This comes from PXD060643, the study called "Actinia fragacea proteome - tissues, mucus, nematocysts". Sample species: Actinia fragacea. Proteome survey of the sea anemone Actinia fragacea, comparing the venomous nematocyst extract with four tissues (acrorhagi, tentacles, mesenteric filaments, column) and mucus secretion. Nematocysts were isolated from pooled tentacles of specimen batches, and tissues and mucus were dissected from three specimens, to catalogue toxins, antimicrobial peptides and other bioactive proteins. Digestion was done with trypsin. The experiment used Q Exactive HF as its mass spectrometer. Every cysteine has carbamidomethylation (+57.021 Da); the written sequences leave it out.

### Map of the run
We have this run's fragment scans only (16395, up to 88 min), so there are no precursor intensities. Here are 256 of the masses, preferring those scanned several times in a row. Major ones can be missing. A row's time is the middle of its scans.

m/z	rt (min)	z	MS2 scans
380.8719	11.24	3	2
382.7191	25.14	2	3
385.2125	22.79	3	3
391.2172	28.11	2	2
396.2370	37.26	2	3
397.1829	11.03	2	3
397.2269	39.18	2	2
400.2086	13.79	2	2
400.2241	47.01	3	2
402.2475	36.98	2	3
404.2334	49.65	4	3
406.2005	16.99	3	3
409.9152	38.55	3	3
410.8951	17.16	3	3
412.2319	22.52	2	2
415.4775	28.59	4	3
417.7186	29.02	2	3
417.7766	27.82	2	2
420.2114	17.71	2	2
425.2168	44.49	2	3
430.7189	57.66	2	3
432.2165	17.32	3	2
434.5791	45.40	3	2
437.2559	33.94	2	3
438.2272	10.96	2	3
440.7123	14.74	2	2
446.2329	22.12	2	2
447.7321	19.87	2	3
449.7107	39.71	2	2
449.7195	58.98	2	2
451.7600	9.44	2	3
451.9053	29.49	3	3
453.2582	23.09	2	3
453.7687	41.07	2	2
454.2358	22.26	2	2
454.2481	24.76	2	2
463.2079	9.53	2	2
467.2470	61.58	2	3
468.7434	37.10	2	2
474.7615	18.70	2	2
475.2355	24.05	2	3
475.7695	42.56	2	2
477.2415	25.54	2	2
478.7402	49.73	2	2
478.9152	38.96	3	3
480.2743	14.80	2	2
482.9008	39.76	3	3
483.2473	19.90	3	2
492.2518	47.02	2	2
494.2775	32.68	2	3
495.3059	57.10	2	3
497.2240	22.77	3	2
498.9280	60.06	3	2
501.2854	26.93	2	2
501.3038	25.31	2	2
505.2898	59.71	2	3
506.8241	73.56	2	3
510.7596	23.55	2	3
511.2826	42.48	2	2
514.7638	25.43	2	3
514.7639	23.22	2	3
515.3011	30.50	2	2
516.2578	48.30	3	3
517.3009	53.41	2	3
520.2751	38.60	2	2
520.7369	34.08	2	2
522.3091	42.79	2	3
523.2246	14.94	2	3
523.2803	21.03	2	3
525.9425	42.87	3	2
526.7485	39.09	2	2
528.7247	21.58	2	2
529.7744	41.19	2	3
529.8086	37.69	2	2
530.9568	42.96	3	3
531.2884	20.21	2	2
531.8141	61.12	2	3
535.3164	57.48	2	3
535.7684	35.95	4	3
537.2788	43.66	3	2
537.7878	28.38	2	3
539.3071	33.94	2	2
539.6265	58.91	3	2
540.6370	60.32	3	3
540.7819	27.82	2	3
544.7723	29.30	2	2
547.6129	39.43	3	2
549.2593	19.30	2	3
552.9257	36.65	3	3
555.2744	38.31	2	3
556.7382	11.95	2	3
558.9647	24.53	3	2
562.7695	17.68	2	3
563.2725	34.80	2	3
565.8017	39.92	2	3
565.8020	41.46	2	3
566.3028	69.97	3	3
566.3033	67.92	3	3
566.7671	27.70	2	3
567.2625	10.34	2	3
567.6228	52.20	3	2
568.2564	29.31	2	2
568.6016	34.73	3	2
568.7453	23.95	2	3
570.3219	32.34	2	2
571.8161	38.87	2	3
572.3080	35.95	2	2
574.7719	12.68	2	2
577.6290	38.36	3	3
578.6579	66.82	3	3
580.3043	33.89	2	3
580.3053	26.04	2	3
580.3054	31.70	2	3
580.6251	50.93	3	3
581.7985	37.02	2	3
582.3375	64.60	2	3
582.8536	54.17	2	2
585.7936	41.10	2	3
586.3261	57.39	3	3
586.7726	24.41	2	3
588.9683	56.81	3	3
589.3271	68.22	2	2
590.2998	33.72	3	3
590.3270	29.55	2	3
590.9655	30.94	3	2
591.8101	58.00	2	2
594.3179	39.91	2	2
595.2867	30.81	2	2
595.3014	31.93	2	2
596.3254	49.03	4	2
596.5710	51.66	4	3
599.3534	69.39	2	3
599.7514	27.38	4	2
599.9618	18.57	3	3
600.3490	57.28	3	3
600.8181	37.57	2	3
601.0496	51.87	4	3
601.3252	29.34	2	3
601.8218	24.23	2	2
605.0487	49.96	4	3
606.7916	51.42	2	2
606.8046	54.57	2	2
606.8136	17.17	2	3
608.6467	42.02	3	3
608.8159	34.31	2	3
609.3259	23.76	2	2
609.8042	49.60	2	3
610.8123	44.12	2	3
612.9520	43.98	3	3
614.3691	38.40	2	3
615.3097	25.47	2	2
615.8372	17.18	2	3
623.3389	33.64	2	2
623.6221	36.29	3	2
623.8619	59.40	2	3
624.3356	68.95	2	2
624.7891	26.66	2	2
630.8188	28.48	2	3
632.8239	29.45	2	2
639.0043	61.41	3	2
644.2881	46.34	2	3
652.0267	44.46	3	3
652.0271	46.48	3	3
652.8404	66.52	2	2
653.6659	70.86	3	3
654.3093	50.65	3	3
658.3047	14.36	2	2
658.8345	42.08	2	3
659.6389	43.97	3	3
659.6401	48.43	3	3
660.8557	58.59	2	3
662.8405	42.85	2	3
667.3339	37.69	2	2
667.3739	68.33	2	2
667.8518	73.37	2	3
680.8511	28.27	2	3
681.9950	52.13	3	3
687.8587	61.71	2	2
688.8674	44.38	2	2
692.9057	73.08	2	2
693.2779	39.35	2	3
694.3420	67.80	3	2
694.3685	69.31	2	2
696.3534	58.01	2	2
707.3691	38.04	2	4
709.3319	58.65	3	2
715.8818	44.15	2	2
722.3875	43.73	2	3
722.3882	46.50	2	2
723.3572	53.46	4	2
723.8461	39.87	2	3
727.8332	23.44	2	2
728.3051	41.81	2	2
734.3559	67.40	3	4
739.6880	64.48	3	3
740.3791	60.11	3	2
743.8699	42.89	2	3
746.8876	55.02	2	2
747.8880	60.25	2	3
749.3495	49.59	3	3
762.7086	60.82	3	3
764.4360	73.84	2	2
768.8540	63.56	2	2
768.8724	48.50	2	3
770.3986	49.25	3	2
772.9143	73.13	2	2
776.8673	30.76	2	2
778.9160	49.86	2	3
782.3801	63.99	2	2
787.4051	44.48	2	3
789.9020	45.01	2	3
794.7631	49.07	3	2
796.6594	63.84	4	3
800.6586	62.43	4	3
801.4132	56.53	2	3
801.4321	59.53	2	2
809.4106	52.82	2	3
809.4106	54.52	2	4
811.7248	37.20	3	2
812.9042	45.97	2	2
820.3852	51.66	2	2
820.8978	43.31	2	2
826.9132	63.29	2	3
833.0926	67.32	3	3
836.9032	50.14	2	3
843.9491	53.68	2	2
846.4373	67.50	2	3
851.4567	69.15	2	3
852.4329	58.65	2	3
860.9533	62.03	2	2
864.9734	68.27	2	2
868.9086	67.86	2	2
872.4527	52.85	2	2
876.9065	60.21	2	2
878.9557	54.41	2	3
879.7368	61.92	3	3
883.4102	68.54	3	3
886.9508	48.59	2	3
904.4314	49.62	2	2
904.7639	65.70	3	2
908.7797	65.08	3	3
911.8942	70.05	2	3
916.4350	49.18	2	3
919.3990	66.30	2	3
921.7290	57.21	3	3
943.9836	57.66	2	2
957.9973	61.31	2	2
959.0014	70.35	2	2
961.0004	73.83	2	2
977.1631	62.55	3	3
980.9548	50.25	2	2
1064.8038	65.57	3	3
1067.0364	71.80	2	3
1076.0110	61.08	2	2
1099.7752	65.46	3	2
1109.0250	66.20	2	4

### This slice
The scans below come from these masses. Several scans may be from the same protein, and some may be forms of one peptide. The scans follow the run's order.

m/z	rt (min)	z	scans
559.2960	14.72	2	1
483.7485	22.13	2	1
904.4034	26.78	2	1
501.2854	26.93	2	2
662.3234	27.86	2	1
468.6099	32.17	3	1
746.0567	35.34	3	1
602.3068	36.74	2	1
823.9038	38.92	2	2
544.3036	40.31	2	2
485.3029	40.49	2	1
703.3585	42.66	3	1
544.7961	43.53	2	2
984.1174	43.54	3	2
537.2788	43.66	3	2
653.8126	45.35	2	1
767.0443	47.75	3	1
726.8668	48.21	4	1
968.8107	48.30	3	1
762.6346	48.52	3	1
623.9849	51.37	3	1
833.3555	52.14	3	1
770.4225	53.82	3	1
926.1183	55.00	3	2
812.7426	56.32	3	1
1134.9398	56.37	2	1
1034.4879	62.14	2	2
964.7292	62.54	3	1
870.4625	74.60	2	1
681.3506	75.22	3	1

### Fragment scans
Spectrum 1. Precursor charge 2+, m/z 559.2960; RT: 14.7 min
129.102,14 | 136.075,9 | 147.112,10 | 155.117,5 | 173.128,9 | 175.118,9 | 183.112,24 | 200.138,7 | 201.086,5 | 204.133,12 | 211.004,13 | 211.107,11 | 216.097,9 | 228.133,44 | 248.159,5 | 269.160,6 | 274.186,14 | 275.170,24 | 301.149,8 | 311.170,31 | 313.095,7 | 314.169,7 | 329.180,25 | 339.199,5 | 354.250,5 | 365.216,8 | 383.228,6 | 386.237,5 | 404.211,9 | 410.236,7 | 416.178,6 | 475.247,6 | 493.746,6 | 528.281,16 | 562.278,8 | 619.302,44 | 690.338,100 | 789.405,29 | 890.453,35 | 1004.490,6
Marked peaks: 690.34 is y8, 619.30 is y7, 228.13 is b2, 890.45 is y10, 311.17 is b3-18, 789.41 is y9, 329.18 is b3, 275.17 is y3, 129.10 is y1-18, 204.13 is y2, 211.11 is b2-17, 147.11 is y1, 216.10 is int(NT), 404.21 is y4, 562.28 is y6, 301.15 is y7-18^2, 200.14 is a2, 410.24 is b4-18, 475.25 is y5, 1004.49 is y11, 493.75 is y11-18^2, 201.09 is int(AE)
Rank 1: LNTVAGSAEAGK
Posterior probability: 0.99

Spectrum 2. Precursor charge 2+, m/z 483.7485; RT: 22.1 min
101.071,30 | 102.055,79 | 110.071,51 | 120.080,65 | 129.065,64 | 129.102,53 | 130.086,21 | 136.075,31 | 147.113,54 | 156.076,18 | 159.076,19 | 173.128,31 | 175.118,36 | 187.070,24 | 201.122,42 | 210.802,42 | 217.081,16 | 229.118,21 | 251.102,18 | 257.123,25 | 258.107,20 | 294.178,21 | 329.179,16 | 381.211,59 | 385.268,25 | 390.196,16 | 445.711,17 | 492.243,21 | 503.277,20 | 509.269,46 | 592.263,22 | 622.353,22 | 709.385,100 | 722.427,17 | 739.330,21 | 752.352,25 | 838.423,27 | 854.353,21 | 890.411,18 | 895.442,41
Marked peaks: 709.39 is y6, 102.06 is E immonium, 120.08 is F immonium, 129.07 is b2, 381.21 is y3, 147.11 is y1, 129.10 is y1-18, 509.27 is y4, 201.12 is int(SI), 895.44 is y8, 173.13 is int(SI-28), 101.07 is a2, 838.42 is y7, 187.07 is int(GE), 622.35 is y5, 492.24 is y4-17, 294.18 is y2, 130.09 is y1-17, 258.11 is b3, 159.08 is int(GE-28), 217.08 is int(ES), 329.18 is int(SIQ)
Rank 1: AGESIQSFK
Posterior probability: 0.99

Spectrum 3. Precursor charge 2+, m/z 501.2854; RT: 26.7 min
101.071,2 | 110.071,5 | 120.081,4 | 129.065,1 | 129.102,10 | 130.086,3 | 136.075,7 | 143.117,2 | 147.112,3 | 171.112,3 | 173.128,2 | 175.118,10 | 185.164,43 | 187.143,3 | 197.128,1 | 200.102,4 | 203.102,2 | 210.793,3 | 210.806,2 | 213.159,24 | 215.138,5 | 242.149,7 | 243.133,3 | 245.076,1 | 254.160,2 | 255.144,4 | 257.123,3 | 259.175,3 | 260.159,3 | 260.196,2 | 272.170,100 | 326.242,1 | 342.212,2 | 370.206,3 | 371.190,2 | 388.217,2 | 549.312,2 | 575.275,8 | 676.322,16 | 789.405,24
Marked peaks: 272.17 is y2, 185.16 is a2, 789.41 is y7, 213.16 is b2, 676.32 is y6, 175.12 is y1, 575.28 is y5, 215.14 is int(LT), 255.14 is y2-17, 187.14 is int(LT-28), 203.10 is int(TT), 254.16 is y2-18, 326.24 is b3, 197.13 is int(LT-18)
Rank 1: LVLTTSDPR
Posterior probability: 0.99

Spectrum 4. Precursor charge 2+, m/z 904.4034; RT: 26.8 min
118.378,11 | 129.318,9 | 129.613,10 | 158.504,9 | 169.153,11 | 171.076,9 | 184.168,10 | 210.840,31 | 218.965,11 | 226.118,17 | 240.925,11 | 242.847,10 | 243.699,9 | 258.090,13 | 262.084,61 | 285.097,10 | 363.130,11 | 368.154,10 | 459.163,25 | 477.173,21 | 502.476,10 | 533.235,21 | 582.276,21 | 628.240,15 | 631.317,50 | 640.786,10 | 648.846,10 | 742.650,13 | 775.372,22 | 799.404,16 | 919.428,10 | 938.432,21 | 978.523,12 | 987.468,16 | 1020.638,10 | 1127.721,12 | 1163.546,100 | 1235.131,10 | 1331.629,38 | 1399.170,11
Marked peaks: 1163.55 is y11, 262.08 is b2, 631.32 is int(PQYGGK), 1331.63 is y13, 459.16 is b4-18, 775.37 is y8, 533.24 is y5, 938.43 is y9, 477.17 is b4, 582.28 is y11^2, 226.12 is int(PQ), 628.24 is b6-17, 258.09 is int(PC), 363.13 is b3
Rank 1: TCTNPAPQYGGKPCVGT
Posterior probability: 0.90

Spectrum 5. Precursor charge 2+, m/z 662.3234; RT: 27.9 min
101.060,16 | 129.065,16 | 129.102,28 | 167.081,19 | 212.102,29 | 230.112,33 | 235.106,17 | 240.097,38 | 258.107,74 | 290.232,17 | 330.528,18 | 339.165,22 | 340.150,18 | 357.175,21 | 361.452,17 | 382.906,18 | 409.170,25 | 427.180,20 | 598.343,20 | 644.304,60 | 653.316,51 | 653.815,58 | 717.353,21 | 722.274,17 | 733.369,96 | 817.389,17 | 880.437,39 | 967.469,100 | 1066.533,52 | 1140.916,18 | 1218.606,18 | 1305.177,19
Marked peaks: 967.47 is y9, 733.37 is y7, 258.11 is b2, 644.30 is b6-18, 653.82 is p-17^2, 1066.53 is y10, 653.32 is p-18^2, 880.44 is y8, 240.10 is b2-18, 230.11 is a2, 129.10 is y1-18, 339.17 is b3-18, 357.18 is b3, 427.18 is b4-17, 340.15 is b3-17, 235.11 is int(SF)
Rank 1: QEVSFAPTETSK
Posterior probability: 0.90

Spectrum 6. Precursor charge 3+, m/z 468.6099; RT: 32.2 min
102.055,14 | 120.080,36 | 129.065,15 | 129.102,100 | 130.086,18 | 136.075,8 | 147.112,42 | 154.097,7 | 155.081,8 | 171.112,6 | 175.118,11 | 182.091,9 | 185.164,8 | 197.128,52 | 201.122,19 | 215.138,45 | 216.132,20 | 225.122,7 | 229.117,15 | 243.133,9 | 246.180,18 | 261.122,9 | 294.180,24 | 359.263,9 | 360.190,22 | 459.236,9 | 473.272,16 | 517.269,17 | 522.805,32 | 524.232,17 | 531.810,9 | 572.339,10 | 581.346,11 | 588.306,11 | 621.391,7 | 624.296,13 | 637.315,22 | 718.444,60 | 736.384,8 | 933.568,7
Marked peaks: 129.10 is y1-18, 718.44 is y6, 215.14 is a2, 147.11 is y1, 522.81 is y9-18^2, 360.19 is int(PYV), 246.18 is y2, 130.09 is y1-17, 473.27 is int(PYVI), 102.06 is a1, 581.35 is y10^2, 572.34 is y10-18^2, 531.81 is y9^2, 243.13 is b2, 359.26 is y3, 136.08 is Y immonium, 933.57 is y8, 225.12 is b2-18, 621.39 is y5
Rank 1: EIVESKPYVIVK
Posterior probability: 0.99

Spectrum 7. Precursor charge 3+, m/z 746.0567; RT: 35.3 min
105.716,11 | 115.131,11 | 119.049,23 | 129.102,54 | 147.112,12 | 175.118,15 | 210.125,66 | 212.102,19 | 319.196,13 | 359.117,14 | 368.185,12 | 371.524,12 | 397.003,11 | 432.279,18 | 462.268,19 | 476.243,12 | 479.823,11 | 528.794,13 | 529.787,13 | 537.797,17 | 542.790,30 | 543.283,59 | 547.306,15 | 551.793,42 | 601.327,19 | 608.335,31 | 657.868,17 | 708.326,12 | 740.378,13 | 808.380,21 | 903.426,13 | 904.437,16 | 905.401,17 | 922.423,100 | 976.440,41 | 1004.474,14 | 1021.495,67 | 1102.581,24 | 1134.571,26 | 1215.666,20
Marked peaks: 922.42 is y8, 1021.50 is y9, 543.28 is b10-17^2, 129.10 is y1-18, 551.79 is b10^2, 608.34 is b11^2, 542.79 is b10-18^2, 1134.57 is y10, 1102.58 is b10, 808.38 is y7, 1215.67 is b11, 212.10 is int(PN), 462.27 is b4, 432.28 is y4, 657.87 is b12^2, 905.40 is y8-17, 547.31 is y5, 1004.47 is y9-17, 319.20 is y3, 740.38 is p-17^3, 147.11 is y1
Rank 1: KGYLKEPNTAIVNTCDLTAK
Posterior probability: 0.90

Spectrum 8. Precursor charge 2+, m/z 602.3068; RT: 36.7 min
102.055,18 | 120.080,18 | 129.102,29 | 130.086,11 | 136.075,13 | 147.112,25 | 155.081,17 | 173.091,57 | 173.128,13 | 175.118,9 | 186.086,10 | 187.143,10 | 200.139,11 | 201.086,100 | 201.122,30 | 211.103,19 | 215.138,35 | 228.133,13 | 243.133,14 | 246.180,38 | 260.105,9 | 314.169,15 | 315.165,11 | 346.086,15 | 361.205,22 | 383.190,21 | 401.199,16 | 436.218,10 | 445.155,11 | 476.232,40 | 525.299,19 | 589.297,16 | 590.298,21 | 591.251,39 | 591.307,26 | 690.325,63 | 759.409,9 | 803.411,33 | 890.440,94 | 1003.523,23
Marked peaks: 201.09 is b2, 890.44 is y8, 690.33 is y6, 173.09 is a2, 476.23 is y4, 591.25 is y5, 246.18 is y2, 215.14 is int(EI-28), 803.41 is y7, 201.12 is int(IS), 129.10 is y1-18, 147.11 is y1, 1003.52 is y9, 361.21 is y3, 383.19 is b4-18, 102.06 is E immonium, 401.20 is b4, 314.17 is b3, 346.09 is int(DN(+0.98)D), 243.13 is int(EI), 173.13 is int(IS-28), 130.09 is y1-17, 445.16 is int(VDN(+0.98)D)
Rank 1: AEISIVDN(+0.98)DVK
Posterior probability: 0.99

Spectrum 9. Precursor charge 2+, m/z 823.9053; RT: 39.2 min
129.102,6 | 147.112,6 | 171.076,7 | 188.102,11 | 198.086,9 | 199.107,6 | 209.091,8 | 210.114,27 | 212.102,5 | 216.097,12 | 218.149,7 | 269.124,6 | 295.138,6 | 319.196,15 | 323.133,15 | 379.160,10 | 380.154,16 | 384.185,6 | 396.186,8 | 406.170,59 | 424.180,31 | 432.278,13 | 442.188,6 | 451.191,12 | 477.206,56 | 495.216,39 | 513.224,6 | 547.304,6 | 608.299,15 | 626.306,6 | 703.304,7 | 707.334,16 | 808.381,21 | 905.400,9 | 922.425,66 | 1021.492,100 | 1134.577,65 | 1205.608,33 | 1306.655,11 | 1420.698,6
Relative to scan 7, this peptide measures about 589.35 Da lighter. Recurring here: that scan's y1, y3, y4, y5, y7, y8, y9 and y10. Moved by the same mass: scan 7's b10 to 513.22 (b5 here), b11 to 626.31 (b6 here).
Marked peaks: 1021.49 is y9, 922.43 is y8, 1134.58 is y10, 495.22 is b5-18, 1205.61 is y11, 424.18 is b4-18, 808.38 is y7, 707.33 is y6, 319.20 is y3, 323.13 is b3-18, 608.30 is b6-18, 432.28 is y4, 216.10 is int(NT), 188.10 is int(NT-28), 1306.66 is y12, 198.09 is int(NT-18), 905.40 is y8-17, 209.09 is b2-18, 396.19 is y7-17^2, 218.15 is y2, 384.19 is int(PNTA), 547.30 is y5, 129.10 is y1-18, 626.31 is b6, 513.22 is b5, 199.11 is a2, 147.11 is y1, 1420.70 is y13, 442.19 is b4, 212.10 is int(PN)
Rank 1: EPNTAIVNTCDLTAK
Posterior probability: 0.99

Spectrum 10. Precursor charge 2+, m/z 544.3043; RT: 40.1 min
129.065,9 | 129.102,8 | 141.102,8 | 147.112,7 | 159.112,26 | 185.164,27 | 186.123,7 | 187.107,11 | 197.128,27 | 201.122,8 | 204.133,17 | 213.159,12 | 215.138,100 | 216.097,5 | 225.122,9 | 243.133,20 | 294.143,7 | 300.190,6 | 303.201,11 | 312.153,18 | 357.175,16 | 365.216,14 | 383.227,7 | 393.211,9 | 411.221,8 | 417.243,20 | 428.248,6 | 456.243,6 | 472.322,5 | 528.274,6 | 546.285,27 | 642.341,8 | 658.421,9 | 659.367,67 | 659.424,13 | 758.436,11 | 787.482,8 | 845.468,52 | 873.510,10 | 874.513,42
Marked peaks: 215.14 is a2, 659.37 is y6, 845.47 is y8, 546.29 is y5, 417.24 is y4, 243.13 is b2, 312.15 is b3-18, 204.13 is y2, 357.18 is int(LEN), 303.20 is y3, 758.44 is y7, 187.11 is y2-17, 225.12 is b2-18, 642.34 is y6-17, 411.22 is b4-18, 129.10 is y1-18, 201.12 is int(IS), 147.11 is y1, 186.12 is y2-18, 456.24 is int(VLEN), 528.27 is y5-18
Rank 1: EISVLENVGK
Posterior probability: 0.99
Further peaks fit a co-eluting peptide: VISQSVAILR (2+), giving 213.16 is b2, 300.19 is b3, 428.25 is b4, 472.32 is y4, 658.42 is y6, 873.51 is y8

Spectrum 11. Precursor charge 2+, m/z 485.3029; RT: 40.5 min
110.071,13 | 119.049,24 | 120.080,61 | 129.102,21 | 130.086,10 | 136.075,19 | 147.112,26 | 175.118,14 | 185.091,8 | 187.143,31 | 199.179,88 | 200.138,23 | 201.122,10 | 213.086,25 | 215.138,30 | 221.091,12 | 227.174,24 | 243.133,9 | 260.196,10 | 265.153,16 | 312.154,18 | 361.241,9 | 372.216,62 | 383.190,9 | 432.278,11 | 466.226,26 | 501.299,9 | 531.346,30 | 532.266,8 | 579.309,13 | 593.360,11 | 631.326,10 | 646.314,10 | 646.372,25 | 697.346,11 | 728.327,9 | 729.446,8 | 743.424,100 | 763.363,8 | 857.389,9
Marked peaks: 743.42 is y7, 199.18 is a2, 372.22 is y7^2, 187.14 is int(TI-28), 215.14 is int(TI), 531.35 is y5, 147.11 is y1, 213.09 is int(PD), 646.37 is y6, 227.17 is b2, 129.10 is y1-18, 312.15 is int(PDV), 432.28 is y4, 260.20 is y2, 130.09 is y1-17, 361.24 is y3, 383.19 is int(PDVA), 185.09 is int(PD-28)
Rank 1: ILPDVATIK
Posterior probability: 0.99

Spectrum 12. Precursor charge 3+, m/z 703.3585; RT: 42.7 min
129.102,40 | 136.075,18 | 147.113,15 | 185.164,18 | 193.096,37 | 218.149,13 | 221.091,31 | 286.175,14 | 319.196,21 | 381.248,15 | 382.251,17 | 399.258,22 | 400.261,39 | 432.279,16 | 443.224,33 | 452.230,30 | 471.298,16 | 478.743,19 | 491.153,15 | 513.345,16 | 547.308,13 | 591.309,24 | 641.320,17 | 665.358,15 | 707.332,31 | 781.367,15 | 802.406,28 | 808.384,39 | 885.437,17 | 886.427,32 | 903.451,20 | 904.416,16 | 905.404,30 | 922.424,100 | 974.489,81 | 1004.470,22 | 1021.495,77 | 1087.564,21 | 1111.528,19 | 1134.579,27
Relative to scan 7, this peptide measures about 128.09 Da lighter. Recurring here: scan 7's y1, y3, y4, y5, y7, y8, y9 and y10. Shifted by that mass: that scan's b10 to 974.49 (b9 here), b11 to 1087.56 (b10 here).
Marked peaks: 922.42 is y8, 974.49 is b9, 1021.50 is y9, 129.10 is y1-18, 808.38 is y7, 193.10 is a2, 443.22 is b8-18^2, 886.43 is b8-17, 221.09 is b2, 707.33 is y6, 905.40 is y8-17, 452.23 is b8^2, 802.41 is b7, 1134.58 is y10, 591.31 is b5, 1004.47 is y9-17, 1087.56 is b10, 319.20 is y3, 903.45 is b8, 478.74 is b9-18^2, 136.08 is Y immonium, 885.44 is b8-18, 432.28 is y4, 904.42 is y8-18, 491.15 is int(NTCD), 147.11 is y1, 286.18 is int(TAI), 218.15 is y2, 547.31 is y5
Rank 1: GYLKEPNTAIVNTCDLTAK
Posterior probability: 0.99

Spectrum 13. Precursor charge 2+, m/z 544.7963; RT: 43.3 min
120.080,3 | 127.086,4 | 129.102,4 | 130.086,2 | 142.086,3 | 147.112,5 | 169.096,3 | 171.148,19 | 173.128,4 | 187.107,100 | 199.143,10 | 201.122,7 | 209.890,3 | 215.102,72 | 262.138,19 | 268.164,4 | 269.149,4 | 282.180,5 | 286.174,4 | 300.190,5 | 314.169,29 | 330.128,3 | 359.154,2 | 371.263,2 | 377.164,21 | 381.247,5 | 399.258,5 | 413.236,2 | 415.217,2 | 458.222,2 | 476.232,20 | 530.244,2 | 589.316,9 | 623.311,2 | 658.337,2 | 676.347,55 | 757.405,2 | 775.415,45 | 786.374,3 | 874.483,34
Marked peaks: 187.11 is a2, 215.10 is b2, 676.35 is y6, 775.42 is y7, 874.48 is y8, 314.17 is b3, 377.16 is y3, 476.23 is y4, 171.15 is int(VV-28), 262.14 is y2, 199.14 is int(VV), 589.32 is y5, 201.12 is int(SI), 147.11 is y1, 282.18 is int(VSI-18), 399.26 is int(VVSI), 300.19 is int(VSI), 129.10 is y1-18, 286.17 is a3, 173.13 is int(SI-28), 330.13 is int(VDD), 415.22 is int(SIVD), 757.41 is y7-18, 413.24 is b4, 359.15 is y3-18, 658.34 is y6-18, 130.09 is y1-17, 458.22 is y4-18
Rank 1: DVVVSIVDDK
Posterior probability: 0.99

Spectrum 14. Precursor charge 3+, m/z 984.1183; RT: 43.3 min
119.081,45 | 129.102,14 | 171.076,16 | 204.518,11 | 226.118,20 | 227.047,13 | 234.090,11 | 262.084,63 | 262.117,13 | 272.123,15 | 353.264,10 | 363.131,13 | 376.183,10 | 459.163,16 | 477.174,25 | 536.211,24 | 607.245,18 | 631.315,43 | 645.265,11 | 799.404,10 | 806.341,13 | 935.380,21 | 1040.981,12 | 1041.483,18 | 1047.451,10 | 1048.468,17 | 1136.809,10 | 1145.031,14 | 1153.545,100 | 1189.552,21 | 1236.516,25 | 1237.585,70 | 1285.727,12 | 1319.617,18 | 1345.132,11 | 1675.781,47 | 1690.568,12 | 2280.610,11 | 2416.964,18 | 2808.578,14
Marked peaks: 1153.55 is y21^2, 1237.59 is y23^2, 262.08 is b2, 1675.78 is y15, 631.32 is int(PQYGGK), 477.17 is b4, 536.21 is y4, 226.12 is int(PQ), 1319.62 is y12, 1041.48 is y19^2 M+1, 607.25 is y5, 1048.47 is y9, 459.16 is b4-18, 129.10 is y1-18, 1145.03 is y21-17^2, 363.13 is b3, 806.34 is y7, 1040.98 is y19^2, 234.09 is a2, 645.27 is b6, 376.18 is y3
Rank 1: TCTNPAPQYGGKPCVGTLVE(+14.02)AQACNDK
Posterior probability: 0.40

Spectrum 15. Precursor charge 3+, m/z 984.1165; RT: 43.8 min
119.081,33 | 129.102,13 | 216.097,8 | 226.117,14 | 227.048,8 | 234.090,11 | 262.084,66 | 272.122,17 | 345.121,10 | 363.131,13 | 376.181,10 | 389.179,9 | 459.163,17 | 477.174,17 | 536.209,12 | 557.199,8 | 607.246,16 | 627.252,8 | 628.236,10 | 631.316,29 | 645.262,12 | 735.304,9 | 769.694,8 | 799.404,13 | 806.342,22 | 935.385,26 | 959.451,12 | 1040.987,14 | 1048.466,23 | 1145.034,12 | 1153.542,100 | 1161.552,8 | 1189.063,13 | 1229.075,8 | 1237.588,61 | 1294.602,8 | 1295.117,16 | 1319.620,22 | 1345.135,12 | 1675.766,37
Marked peaks: 1153.54 is y21^2, 262.08 is b2, 1237.59 is y23^2, 1675.77 is y15, 631.32 is int(PQYGGK), 1048.47 is y9, 806.34 is y7, 1319.62 is y12, 459.16 is b4-18, 477.17 is b4, 607.25 is y5, 226.12 is int(PQ), 1040.99 is y19^2, 129.10 is y1-18, 1189.06 is y22^2, 363.13 is b3, 1145.03 is y21-17^2, 536.21 is y4, 1345.14 is y25^2, 959.45 is y18^2, 645.26 is b6, 234.09 is a2, 628.24 is b6-17, 345.12 is b3-18, 376.18 is y3, 735.30 is y6, 389.18 is int(PQY), 627.25 is b6-18, 1161.55 is y10, 557.20 is b5-17, 216.10 is int(TN), 1294.60 is y24^2, 1229.08 is y23-17^2
Rank 1: TCTNPAPQYGGKPCVGTLVE(+14.02)AQACNDK
Posterior probability: 0.35

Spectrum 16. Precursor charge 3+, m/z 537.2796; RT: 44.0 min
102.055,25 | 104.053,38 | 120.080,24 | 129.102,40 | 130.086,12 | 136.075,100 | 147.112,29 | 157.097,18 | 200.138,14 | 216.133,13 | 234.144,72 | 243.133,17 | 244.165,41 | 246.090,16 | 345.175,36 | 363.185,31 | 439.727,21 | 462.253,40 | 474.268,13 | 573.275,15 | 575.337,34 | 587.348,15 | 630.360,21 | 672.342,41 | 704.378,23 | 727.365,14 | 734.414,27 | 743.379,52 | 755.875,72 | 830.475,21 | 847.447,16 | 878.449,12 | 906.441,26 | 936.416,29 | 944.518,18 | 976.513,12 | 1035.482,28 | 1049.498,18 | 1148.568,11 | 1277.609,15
Marked peaks: 136.08 is Y immonium, 234.14 is y2, 755.88 is y13^2, 743.38 is b7, 672.34 is b6, 462.25 is y4, 129.10 is a2, 345.18 is y3-18, 575.34 is y5, 363.19 is y3, 147.11 is y1, 1035.48 is b9, 906.44 is b8, 102.06 is E immonium, 120.08 is F immonium, 704.38 is y6, 157.10 is b2, 243.13 is int(EI), 727.37 is y12^2, 216.13 is y2-18, 878.45 is a8, 130.09 is y1-17, 1148.57 is b10
Rank 1: VGFRPDAYEIVESK
Posterior probability: 0.99

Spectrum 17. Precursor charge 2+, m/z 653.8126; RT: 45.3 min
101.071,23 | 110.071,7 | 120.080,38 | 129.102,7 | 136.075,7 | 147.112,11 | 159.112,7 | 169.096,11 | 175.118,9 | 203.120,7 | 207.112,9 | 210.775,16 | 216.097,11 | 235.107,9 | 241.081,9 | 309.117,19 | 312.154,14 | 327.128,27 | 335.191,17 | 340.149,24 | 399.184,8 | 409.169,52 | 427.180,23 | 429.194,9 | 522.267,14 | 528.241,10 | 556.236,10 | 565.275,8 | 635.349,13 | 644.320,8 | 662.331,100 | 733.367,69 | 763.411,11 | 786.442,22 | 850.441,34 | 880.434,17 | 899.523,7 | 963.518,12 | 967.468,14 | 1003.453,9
Compared with scan 5, the neutral mass is about 17.02 Da lighter. Shared peaks include scan 5's y7, y8 and y9. Shifted by that mass: scan 5's b2 to 241.08, b3 to 340.15.
Marked peaks: 662.33 is y6, 733.37 is y7, 409.17 is b4-18, 120.08 is F immonium, 340.15 is b3, 427.18 is b4, 101.07 is Q immonium, 880.43 is y8, 335.19 is y3, 967.47 is y9, 312.15 is a3, 147.11 is y1, 169.10 is int(AP), 556.24 is b5-18, 241.08 is b2, 235.11 is int(SF), 207.11 is int(SF-28), 429.19 is int(PTET), 565.28 is y5, 644.32 is y6-18, 399.18 is a4, 129.10 is y1-18
Rank 1: (-17.03)-QEVSFAPTETSK
Posterior probability: 0.99
Further peaks fit a co-eluting peptide: ESQLSQISM(+15.99)LR (2+), giving 175.12 is y1, 522.27 is y4, 635.35 is y5, 763.41 is y6, 850.44 is y7, 963.52 is y8

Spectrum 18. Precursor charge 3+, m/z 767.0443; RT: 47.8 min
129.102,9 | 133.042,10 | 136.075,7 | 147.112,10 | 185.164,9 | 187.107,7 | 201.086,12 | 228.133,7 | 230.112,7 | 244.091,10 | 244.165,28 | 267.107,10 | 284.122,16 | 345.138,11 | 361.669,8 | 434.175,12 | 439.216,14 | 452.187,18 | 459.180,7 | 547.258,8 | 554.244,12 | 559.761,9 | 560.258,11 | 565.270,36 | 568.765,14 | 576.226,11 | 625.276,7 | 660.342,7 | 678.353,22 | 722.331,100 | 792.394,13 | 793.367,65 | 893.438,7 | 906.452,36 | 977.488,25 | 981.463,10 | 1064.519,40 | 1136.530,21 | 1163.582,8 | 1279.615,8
Marked peaks: 722.33 is y6, 793.37 is y7, 1064.52 is y10, 565.27 is b5, 906.45 is y8, 977.49 is y9, 678.35 is b6, 1136.53 is b10, 452.19 is b4, 284.12 is int(PAD), 568.77 is b10^2, 439.22 is y3, 792.39 is b7, 554.24 is y4, 434.18 is b4-18, 345.14 is int(TQD), 560.26 is b10-17^2, 576.23 is int(PADYE), 267.11 is b2, 147.11 is y1, 244.09 is int(QD), 129.10 is y1-18, 559.76 is b10-18^2, 361.67 is y6^2, 1163.58 is y11, 547.26 is b5-18, 893.44 is b8, 230.11 is int(TQ), 136.08 is Y immonium, 459.18 is int(NTQD), 625.28 is y5, 660.34 is b6-18, 187.11 is int(VS), 228.13 is int(LN)
Rank 1: EHNAILNTQDVSAIAPADYEK
Posterior probability: 0.99

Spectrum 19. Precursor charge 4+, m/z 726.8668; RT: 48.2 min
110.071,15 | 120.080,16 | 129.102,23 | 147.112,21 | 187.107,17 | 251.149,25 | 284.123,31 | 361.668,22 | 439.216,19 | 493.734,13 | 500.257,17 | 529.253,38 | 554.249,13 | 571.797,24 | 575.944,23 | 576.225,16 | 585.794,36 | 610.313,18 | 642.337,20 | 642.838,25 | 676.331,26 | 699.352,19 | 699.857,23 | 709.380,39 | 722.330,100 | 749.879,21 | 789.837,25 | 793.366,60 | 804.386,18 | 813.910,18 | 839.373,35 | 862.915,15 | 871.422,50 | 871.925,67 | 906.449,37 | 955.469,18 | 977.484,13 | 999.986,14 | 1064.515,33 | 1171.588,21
Compared with scan 18, this peptide measures about 605.33 Da heavier. Recurring here: scan 18's y1, y3, y6, y6^2, y7, y8, y9 and y10. Moved by the same mass, divided by the ion's charge: scan 18's b10^2 to 871.42 (b16^2 here).
Marked peaks: 722.33 is y6, 871.93 is b16^2 M+1, 793.37 is y7, 871.42 is b16^2, 529.25 is b10^2, 906.45 is y8, 585.79 is b11^2, 1064.52 is y10, 284.12 is int(PAD), 642.84 is b12^2 M+1, 699.86 is b13^2 M+1, 129.10 is y1-18, 361.67 is y6^2, 749.88 is b14^2, 147.11 is y1, 642.34 is b12^2, 439.22 is y3, 699.35 is b13^2, 813.91 is b15^2, 955.47 is b18-18^2, 187.11 is int(VS), 500.26 is b14^3, 120.08 is b3-18^2, 576.23 is int(PADYE), 862.92 is b16-17^2, 110.07 is H immonium, 999.99 is b19^2, 493.73 is b9^2, 977.48 is y9
Rank 1: KGATTFEHNAILNTQDVSAIAPADYEK
Posterior probability: 0.99

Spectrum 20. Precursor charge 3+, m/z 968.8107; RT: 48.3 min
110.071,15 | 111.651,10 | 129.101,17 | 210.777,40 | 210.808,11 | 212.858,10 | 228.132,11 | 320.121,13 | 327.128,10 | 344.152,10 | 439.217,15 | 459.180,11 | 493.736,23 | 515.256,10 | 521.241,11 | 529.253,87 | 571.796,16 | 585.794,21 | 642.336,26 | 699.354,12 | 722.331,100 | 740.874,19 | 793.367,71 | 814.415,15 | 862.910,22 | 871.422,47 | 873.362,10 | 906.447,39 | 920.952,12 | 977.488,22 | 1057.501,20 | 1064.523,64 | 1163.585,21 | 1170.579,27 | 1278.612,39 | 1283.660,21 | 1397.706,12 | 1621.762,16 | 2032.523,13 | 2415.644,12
Same neutral mass as scan 19, in a different charge state and at about the same time. Shared peaks include scan 19's b13^2, b16^2, y3, y6, y7, y8, y9 and y10.
Marked peaks: 722.33 is y6, 529.25 is b10^2, 793.37 is y7, 1064.52 is y10, 871.42 is b16^2, 1278.61 is y12, 906.45 is y8, 1170.58 is b11, 642.34 is b12^2, 493.74 is b9^2, 977.49 is y9, 862.91 is b16-17^2, 1163.59 is y11, 585.79 is b11^2, 1283.66 is b12, 1057.50 is b10, 740.87 is b14-18^2, 129.10 is y1-18, 1621.76 is y15, 439.22 is y3, 110.07 is H immonium, 1397.71 is b13, 699.35 is b13^2, 920.95 is b17^2, 228.13 is int(LN), 459.18 is int(NTQD), 344.15 is int(NTQ)
Rank 1: KGATTFEHNAILNTQDVSAIAPADYEK
Posterior probability: 0.90

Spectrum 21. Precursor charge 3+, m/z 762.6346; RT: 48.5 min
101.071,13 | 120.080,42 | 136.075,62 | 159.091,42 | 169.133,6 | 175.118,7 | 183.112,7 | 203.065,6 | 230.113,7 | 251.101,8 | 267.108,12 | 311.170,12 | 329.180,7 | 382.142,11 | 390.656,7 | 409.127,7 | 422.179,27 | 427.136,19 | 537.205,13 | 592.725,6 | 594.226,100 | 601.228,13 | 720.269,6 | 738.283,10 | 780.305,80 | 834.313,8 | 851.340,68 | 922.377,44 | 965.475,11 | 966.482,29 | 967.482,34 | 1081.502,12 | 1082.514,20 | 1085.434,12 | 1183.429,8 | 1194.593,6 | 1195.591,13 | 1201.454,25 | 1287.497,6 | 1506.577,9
Marked peaks: 594.23 is y5, 780.31 is y6, 851.34 is y7, 136.08 is Y immonium, 922.38 is y8, 120.08 is F immonium, 159.09 is W immonium, 422.18 is y3, 1201.45 is b11, 427.14 is b3, 537.21 is y4, 601.23 is b11^2, 267.11 is b2, 1085.43 is y9, 382.14 is y6-17^2, 738.28 is b6, 1506.58 is b14, 834.31 is b8-18, 1183.43 is b11-18, 409.13 is b3-18, 175.12 is y1, 390.66 is y6^2, 1287.50 is y11, 720.27 is b6-18, 203.07 is int(SD)
Rank 1: EHCPVDGGFSDYAAWGDCSR
Posterior probability: 0.99

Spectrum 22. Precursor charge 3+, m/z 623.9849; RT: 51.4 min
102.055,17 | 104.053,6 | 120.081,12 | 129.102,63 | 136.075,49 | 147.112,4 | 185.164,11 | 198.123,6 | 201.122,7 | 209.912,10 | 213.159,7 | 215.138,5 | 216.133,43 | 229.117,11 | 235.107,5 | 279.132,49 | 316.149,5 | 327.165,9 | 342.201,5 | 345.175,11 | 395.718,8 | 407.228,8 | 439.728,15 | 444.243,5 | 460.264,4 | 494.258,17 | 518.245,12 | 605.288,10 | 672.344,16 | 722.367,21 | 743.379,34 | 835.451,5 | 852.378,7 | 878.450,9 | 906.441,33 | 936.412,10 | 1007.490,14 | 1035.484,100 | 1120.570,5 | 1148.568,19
Compared with scan 16, this peptide measures about 260.12 Da heavier. The peaks in common include scan 16's b6, b7, b8, b9 and b10. Shifted by that mass: that scan's y1 to 407.23 (y3 here), y2 to 494.26 (y4 here), y4 to 722.37 (y6 here), y5 to 835.45 (y7 here).
Marked peaks: 1035.48 is b9, 129.10 is a2, 136.08 is Y immonium, 279.13 is y2, 216.13 is int(SK), 743.38 is b7, 906.44 is b8, 722.37 is y6, 1148.57 is b10, 102.06 is E immonium, 494.26 is y4, 672.34 is b6, 1007.49 is a9, 120.08 is F immonium, 518.25 is b9^2, 229.12 is int(VE), 345.18 is int(ESK), 185.16 is int(IV-28), 605.29 is y5-18, 327.17 is int(ESK-18), 878.45 is a8, 407.23 is y3, 201.12 is int(VE-28), 213.16 is int(IV), 198.12 is int(SK-18), 444.24 is int(VESK), 316.15 is int(VES), 835.45 is y7, 1120.57 is a10, 342.20 is int(EIV), 235.11 is int(AY), 460.26 is b4
Rank 1: VGFRPDAYEIVESKPY
Posterior probability: 0.99

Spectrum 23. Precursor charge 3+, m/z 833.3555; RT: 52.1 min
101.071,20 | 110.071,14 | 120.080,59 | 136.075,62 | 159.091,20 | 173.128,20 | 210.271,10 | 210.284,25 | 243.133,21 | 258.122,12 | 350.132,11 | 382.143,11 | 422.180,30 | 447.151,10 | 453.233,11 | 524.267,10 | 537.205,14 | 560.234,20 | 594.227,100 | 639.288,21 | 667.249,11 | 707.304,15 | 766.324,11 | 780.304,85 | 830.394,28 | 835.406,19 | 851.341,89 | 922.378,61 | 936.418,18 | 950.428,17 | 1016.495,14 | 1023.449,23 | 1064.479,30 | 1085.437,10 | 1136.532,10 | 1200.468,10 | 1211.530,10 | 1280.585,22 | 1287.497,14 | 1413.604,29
Relative to scan 21, the neutral mass is about 212.16 Da heavier. Recurring here: scan 21's y3, y4, y5, y6, y7, y8, y9 and y11. Shifted by that mass, divided by the ion's charge: scan 21's b3 to 639.29 (b5 here), b6 to 950.43 (b8 here), b11 to 1413.60 (b13 here), b11^2 to 707.30 (b13^2 here).
Marked peaks: 594.23 is y5, 851.34 is y7, 780.30 is y6, 136.08 is Y immonium, 922.38 is y8, 120.08 is F immonium, 422.18 is y3, 1064.48 is b10, 1413.60 is b13, 639.29 is b5, 243.13 is int(LE), 159.09 is W immonium, 835.41 is b7, 950.43 is b8, 707.30 is b13^2, 1287.50 is y11, 110.07 is H immonium, 537.21 is y4, 258.12 is int(AW), 350.13 is int(FSD), 382.14 is y6-17^2, 1085.44 is y9, 1200.47 is y10, 1211.53 is b11
Rank 1: VLEHCPVDGGFSDYAAWGDCSR
Posterior probability: 0.99

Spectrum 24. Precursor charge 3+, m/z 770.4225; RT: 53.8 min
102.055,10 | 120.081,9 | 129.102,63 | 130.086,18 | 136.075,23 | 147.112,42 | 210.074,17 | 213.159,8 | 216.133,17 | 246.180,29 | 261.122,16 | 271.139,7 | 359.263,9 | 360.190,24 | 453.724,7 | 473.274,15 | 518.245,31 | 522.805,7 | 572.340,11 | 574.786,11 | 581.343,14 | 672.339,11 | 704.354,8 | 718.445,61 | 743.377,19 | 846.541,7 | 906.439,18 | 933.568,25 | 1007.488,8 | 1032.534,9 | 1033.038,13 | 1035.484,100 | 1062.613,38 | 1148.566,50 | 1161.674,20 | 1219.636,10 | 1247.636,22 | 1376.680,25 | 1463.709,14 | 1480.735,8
Relative to scan 22, this peptide measures about 439.31 Da heavier. Shared peaks include scan 22's b6, b7, b8, b9, b9^2 and b10. Shifted by that mass: scan 22's y2 to 718.45 (y6 here), y3 to 846.54 (y7 here), y4 to 933.57 (y8 here), y6 to 1161.67 (y10 here).
Marked peaks: 1035.48 is b9, 129.10 is a2, 718.45 is y6, 1148.57 is b10, 147.11 is y1, 1062.61 is y9, 518.25 is b9^2, 246.18 is y2, 933.57 is y8, 1376.68 is b12, 360.19 is int(PYV), 136.08 is Y immonium, 1247.64 is b11, 1161.67 is y10, 743.38 is b7, 130.09 is y1-17, 906.44 is b8, 216.13 is int(SK), 261.12 is int(PY), 473.27 is int(PYVI), 1463.71 is b13, 581.34 is y10^2, 1033.04 is b18^2 M+1, 572.34 is y10-18^2, 574.79 is b10^2, 672.34 is b6, 1219.64 is a11, 102.06 is E immonium, 359.26 is y3, 120.08 is F immonium, 1032.53 is b18^2, 213.16 is int(IV), 1007.49 is a9, 846.54 is y7, 522.81 is y9-18^2, 453.72 is b8^2
Rank 1: VGFRPDAYEIVESKPYVIVK
Posterior probability: 0.99

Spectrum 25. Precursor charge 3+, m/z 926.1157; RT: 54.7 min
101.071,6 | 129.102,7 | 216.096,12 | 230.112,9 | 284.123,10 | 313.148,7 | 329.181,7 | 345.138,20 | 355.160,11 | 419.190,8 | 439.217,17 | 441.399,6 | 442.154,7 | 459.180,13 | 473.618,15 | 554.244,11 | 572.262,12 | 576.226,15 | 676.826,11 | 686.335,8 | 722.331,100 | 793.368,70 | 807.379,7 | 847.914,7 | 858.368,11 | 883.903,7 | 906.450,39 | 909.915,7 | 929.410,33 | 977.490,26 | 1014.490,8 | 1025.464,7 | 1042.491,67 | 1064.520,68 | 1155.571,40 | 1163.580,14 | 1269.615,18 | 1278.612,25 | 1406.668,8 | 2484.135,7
Relative to scan 20, this peptide measures about 128.09 Da lighter. The peaks in common include that scan's y3, y6, y7, y8, y9, y10, y11 and y12. Moved by the same mass, divided by the ion's charge: scan 20's b10 to 929.41 (b9 here), b11 to 1042.49 (b10 here), b12 to 1155.57 (b11 here), b13 to 1269.62 (b12 here), b16^2 to 807.38 (b15^2 here).
Marked peaks: 722.33 is y6, 793.37 is y7, 1064.52 is y10, 1042.49 is b10, 1155.57 is b11, 906.45 is y8, 929.41 is b9, 977.49 is y9, 1278.61 is y12, 345.14 is int(TQD), 1269.62 is b12, 439.22 is y3, 576.23 is int(PADYE), 1163.58 is y11, 459.18 is int(NTQD), 216.10 is int(NT), 676.83 is b13-18^2, 554.24 is y4, 355.16 is int(APAD), 858.37 is b8, 284.12 is int(PAD), 230.11 is b3, 1014.49 is a10, 1406.67 is y13, 1025.46 is b10-17, 329.18 is int(LNT), 2484.14 is b24-17, 807.38 is b15^2, 847.91 is b16-18^2, 129.10 is y1-18, 101.07 is a2
Rank 1: GATTFEHNAILNTQDVSAIAPADYEK
Posterior probability: 0.99

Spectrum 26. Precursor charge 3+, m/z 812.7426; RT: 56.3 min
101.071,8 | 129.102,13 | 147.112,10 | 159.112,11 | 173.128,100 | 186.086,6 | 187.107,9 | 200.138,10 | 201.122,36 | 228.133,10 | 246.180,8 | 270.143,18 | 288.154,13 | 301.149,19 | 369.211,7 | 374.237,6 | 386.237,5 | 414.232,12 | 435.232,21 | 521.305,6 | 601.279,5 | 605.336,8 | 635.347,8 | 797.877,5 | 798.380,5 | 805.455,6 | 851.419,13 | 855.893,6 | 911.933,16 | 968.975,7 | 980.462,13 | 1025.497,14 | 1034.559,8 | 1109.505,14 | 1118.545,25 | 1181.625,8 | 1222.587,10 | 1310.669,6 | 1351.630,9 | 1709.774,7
Marked peaks: 173.13 is a2, 201.12 is b2, 1118.55 is y19^2, 301.15 is int(SVN), 270.14 is b3-18, 911.93 is y15^2, 1109.51 is y9, 1025.50 is y17^2, 980.46 is y8, 851.42 is y7, 129.10 is y1-18, 288.15 is b3, 414.23 is int(SVNI), 159.11 is int(VS-28), 1222.59 is y10, 200.14 is int(NI-28), 228.13 is int(NI), 147.11 is y1, 187.11 is int(VS), 1351.63 is y11, 101.07 is Q immonium, 246.18 is y2, 635.35 is y5, 369.21 is b4-18, 1709.77 is y14, 374.24 is y3, 1310.67 is b12-17, 521.31 is y4, 798.38 is y13^2 M+1, 797.88 is y13^2
Rank 1: TVSVNIIDDKELEESENFQVK
Posterior probability: 0.99

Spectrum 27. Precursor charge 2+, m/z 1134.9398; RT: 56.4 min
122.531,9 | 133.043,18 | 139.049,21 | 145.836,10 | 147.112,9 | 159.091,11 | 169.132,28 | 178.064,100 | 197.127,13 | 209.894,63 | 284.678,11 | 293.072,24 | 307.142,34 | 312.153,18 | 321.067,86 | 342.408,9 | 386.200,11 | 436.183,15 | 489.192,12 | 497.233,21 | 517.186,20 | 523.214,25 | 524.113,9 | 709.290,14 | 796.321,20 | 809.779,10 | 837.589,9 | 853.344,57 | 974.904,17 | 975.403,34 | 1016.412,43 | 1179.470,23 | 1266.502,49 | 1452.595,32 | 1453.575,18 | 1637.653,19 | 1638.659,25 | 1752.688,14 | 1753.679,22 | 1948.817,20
Marked peaks: 321.07 is b2, 853.34 is y7, 1266.50 is y10, 1016.41 is y8, 307.14 is y2, 975.40 is y16^2 M+1, 1452.60 is y11, 169.13 is int(PV-28), 523.21 is y4, 1638.66 is y13 M+1, 293.07 is a2, 1179.47 is y9, 1753.68 is y14 M+1, 497.23 is int(PVDGQ), 796.32 is y6, 517.19 is b4, 1948.82 is y16, 1637.65 is y13, 312.15 is int(PVD), 133.04 is a1, 974.90 is y16^2, 436.18 is y3, 1752.69 is y14, 709.29 is y5, 197.13 is int(PV), 489.19 is a4, 159.09 is W immonium, 147.11 is y1
Rank 1: CCPVDGQWSYYGSWSECK
Posterior probability: 0.99

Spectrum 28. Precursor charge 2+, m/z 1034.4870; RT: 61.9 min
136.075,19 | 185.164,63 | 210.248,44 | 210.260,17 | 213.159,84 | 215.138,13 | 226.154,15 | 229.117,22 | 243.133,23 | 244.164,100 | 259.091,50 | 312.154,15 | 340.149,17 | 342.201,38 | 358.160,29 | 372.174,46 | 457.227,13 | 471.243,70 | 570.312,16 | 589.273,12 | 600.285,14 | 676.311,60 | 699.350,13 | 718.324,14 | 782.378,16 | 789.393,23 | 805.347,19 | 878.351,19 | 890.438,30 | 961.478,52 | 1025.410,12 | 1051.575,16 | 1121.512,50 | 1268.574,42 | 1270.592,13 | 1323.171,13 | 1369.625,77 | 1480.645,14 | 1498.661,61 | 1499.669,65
Marked peaks: none
Rank 1: unassigned

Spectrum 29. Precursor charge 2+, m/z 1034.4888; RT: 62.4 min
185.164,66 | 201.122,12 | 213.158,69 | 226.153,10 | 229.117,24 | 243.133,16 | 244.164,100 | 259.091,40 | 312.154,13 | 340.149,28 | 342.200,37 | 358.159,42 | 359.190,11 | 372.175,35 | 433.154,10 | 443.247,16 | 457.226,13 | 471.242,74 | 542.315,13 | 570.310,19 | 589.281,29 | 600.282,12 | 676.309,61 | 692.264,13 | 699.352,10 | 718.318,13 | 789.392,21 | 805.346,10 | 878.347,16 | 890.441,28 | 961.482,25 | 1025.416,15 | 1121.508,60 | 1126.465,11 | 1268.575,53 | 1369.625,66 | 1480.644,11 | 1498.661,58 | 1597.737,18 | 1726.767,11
Marked peaks: none
Rank 1: not identified

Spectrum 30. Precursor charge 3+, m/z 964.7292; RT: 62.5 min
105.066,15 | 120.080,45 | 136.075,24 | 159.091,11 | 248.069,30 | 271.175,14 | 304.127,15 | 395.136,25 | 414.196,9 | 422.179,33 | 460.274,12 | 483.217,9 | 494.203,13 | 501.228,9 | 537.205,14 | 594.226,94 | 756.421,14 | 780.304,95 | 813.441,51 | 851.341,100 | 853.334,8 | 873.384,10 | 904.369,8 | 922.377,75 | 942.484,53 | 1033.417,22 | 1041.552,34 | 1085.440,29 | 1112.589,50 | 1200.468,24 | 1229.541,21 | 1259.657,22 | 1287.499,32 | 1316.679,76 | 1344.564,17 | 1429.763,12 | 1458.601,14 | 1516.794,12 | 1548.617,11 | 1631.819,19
Relative to scan 23, this peptide measures about 394.12 Da heavier. The peaks in common include that scan's y4, y5, y6, y7, y8, y9, y10 and y11. Shifted by that mass, divided by the ion's charge: that scan's b5 to 1033.42 (b8 here), b7 to 1229.54 (b10 here), b8 to 1344.56 (b11 here), b10 to 1458.60 (b13 here), b13^2 to 904.37 (b16^2 here).
Marked peaks: 851.34 is y7, 780.30 is y6, 594.23 is y5, 922.38 is y8, 120.08 is F immonium, 422.18 is y3, 1287.50 is y11, 248.07 is b2, 1085.44 is y9, 395.14 is b3, 1200.47 is y10, 136.08 is Y immonium, 1033.42 is b8, 1229.54 is b10, 1344.56 is b11, 537.21 is y4, 1458.60 is b13, 494.20 is b4, 1548.62 is y14, 159.09 is W immonium, 873.38 is b7, 904.37 is b16^2
Rank 1: SCFVLEHCPVDGGFSDYAAWGDCSR
Posterior probability: 0.99
Further peaks fit a co-eluting peptide: GAGIDSLGFAVEGPAQAEIK (2+), giving 414.20 is b5, 460.27 is y4, 501.23 is b6, 756.42 is y7, 813.44 is y8, 942.48 is y9, 1041.55 is y10, 1112.59 is y11, 1259.66 is y12, 1316.68 is y13, 1429.76 is y14, 1516.79 is y15, 1631.82 is y16

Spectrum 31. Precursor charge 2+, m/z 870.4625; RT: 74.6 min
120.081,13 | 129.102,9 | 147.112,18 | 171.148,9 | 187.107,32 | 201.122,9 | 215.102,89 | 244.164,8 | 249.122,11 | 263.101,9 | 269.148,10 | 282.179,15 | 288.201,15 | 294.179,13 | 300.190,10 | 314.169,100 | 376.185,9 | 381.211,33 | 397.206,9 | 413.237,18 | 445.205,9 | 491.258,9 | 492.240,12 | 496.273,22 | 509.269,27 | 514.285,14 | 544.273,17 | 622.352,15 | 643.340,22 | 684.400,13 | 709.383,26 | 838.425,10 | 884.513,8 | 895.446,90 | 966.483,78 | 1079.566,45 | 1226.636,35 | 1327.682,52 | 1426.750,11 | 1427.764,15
Compared with scan 2, this peptide measures about 773.43 Da heavier. Recurring here: scan 2's y1, y2, y3, y4, y5, y6, y7 and y8.
Marked peaks: 314.17 is b3, 895.45 is y8, 215.10 is b2, 966.48 is y9, 1327.68 is y12, 1079.57 is y10, 1226.64 is y11, 381.21 is y3, 187.11 is a2, 509.27 is y4, 709.38 is y6, 496.27 is b5-18, 643.34 is b6-18, 147.11 is y1, 413.24 is b4, 1427.76 is y13 M+1, 622.35 is y5, 282.18 is int(VVT-18), 514.29 is b5, 120.08 is F immonium, 294.18 is y2, 492.24 is y4-17, 249.12 is int(TF), 1426.75 is y13, 838.43 is y7, 300.19 is int(VVT), 201.12 is int(VT), 129.10 is y1-18, 491.26 is y4-18
Rank 1: DVVVTFLAGESIQSFK
Posterior probability: 0.99

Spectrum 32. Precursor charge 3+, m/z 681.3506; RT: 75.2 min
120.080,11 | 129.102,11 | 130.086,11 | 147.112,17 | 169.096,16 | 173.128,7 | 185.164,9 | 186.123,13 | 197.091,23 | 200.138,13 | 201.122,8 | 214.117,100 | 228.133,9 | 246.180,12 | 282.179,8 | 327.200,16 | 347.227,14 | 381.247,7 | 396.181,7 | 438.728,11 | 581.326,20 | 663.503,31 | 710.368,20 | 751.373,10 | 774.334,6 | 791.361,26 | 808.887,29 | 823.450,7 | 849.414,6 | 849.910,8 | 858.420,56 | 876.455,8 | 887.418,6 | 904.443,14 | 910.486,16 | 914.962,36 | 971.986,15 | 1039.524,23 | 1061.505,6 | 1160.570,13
Marked peaks: 214.12 is b2, 858.42 is y15^2, 914.96 is y16^2, 808.89 is y14^2, 791.36 is b7, 197.09 is b2-17, 1039.52 is y9, 710.37 is y6, 581.33 is y5, 147.11 is y1, 910.49 is y8, 327.20 is b3, 971.99 is y17^2, 904.44 is b8, 347.23 is y3, 186.12 is a2, 200.14 is int(NI-28), 246.18 is y2, 120.08 is F immonium, 130.09 is y1-17, 129.10 is y1-18, 228.13 is int(NI), 876.46 is a8, 849.91 is y15-17^2, 201.12 is int(SL), 823.45 is y7, 173.13 is int(SL-28), 849.41 is y15-18^2, 774.33 is b7-17, 887.42 is b8-17
Rank 1: VNIVDNNIVESLESFTVK with a sodium ion in place of a proton (+21.982 Da) (unlocalised)
Posterior probability: 0.90

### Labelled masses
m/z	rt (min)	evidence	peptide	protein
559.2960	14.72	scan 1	LNTVAGSAEAGK	Uncharacterized protein LOC116303960 (A0A6P8IT64)
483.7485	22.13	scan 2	AGESIQSFK	Uncharacterized protein LOC116303960 (A0A6P8IT64)
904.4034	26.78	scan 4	TCTNPAPQYGGKPCVGT	Uncharacterized protein LOC116303960 (A0A6P8IT64)
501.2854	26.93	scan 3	LVLTTSDPR	Uncharacterized protein LOC116303960 (A0A6P8IT64)
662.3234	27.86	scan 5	QEVSFAPTETSK	Uncharacterized protein LOC116303960 (A0A6P8IT64)
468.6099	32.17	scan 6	EIVESKPYVIVK	Uncharacterized protein LOC116303960 (A0A6P8IT64)
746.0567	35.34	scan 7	KGYLKEPNTAIVNTCDLTAK	Uncharacterized protein LOC116303960 (A0A6P8IT64)
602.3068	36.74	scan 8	AEISIVDN(+0.98)DVK	Uncharacterized protein LOC116303960 (A0A6P8IT64)
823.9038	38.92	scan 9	EPNTAIVNTCDLTAK	Uncharacterized protein LOC116303960 (A0A6P8IT64)
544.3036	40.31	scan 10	EISVLENVGK	Uncharacterized protein LOC116303960 (A0A6P8IT64)
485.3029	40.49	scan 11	ILPDVATIK	Uncharacterized protein LOC116303960 (A0A6P8IT64)
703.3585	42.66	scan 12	GYLKEPNTAIVNTCDLTAK	Uncharacterized protein LOC116303960 (A0A6P8IT64)
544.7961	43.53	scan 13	DVVVSIVDDK	Uncharacterized protein LOC116303960 (A0A6P8IT64)
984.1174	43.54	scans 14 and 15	TCTNPAPQYGGKPCVGTLVE(+14.02)AQACNDK (only a guess)	Uncharacterized protein LOC116303960 (A0A6P8IT64), if the peptide is right
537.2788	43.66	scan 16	VGFRPDAYEIVESK	Uncharacterized protein LOC116303960 (A0A6P8IT64)
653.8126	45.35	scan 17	(-17.03)-QEVSFAPTETSK	Uncharacterized protein LOC116303960 (A0A6P8IT64)
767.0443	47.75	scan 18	EHNAILNTQDVSAIAPADYEK	Uncharacterized protein LOC116303960 (A0A6P8IT64)
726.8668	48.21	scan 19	KGATTFEHNAILNTQDVSAIAPADYEK	Uncharacterized protein LOC116303960 (A0A6P8IT64)
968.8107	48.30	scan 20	KGATTFEHNAILNTQDVSAIAPADYEK	Uncharacterized protein LOC116303960 (A0A6P8IT64)
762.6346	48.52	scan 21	EHCPVDGGFSDYAAWGDCSR	Uncharacterized protein LOC116303960 (A0A6P8IT64)
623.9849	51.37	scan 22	VGFRPDAYEIVESKPY	Uncharacterized protein LOC116303960 (A0A6P8IT64)
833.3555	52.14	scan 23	VLEHCPVDGGFSDYAAWGDCSR	Uncharacterized protein LOC116303960 (A0A6P8IT64)
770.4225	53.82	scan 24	VGFRPDAYEIVESKPYVIVK	Uncharacterized protein LOC116303960 (A0A6P8IT64)
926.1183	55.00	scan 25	GATTFEHNAILNTQDVSAIAPADYEK	Uncharacterized protein LOC116303960 (A0A6P8IT64)
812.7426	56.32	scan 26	TVSVNIIDDKELEESENFQVK	Uncharacterized protein LOC116303960 (A0A6P8IT64)
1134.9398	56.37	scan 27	CCPVDGQWSYYGSWSECK	Uncharacterized protein LOC116303960 (A0A6P8IT64)
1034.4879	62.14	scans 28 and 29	unknown	-
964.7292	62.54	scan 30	SCFVLEHCPVDGGFSDYAAWGDCSR	Uncharacterized protein LOC116303960 (A0A6P8IT64)
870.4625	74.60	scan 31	DVVVTFLAGESIQSFK	Uncharacterized protein LOC116303960 (A0A6P8IT64)
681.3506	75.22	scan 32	VNIVDNNIVESLESFTVK plus a sodium ion in place of a proton (+21.982 Da), site not determined	Uncharacterized protein LOC116303960 (A0A6P8IT64)

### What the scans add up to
- Scans 1, 2, 3, 4, 5, 6, 7, 8, 9, 10, 11, 12, 13, 16, 17, 18, 19, 20, 21, 22, 23, 24, 25, 26, 27, 30, 31 and 32: 26 peptides of Uncharacterized protein LOC116303960 (LOC116303960, A0A6P8IT64, Actinia tenebrosa). These scans cover residues 342-353, 521-530, 549-560, 580-600, 651-670, 693-702, 729-759, 792-825, 836-844, 875-901, 936-944, 1009-1033, 1045-1061 and 1072-1089 of its 1577 residues. Scans 14 and 15 may belong here too.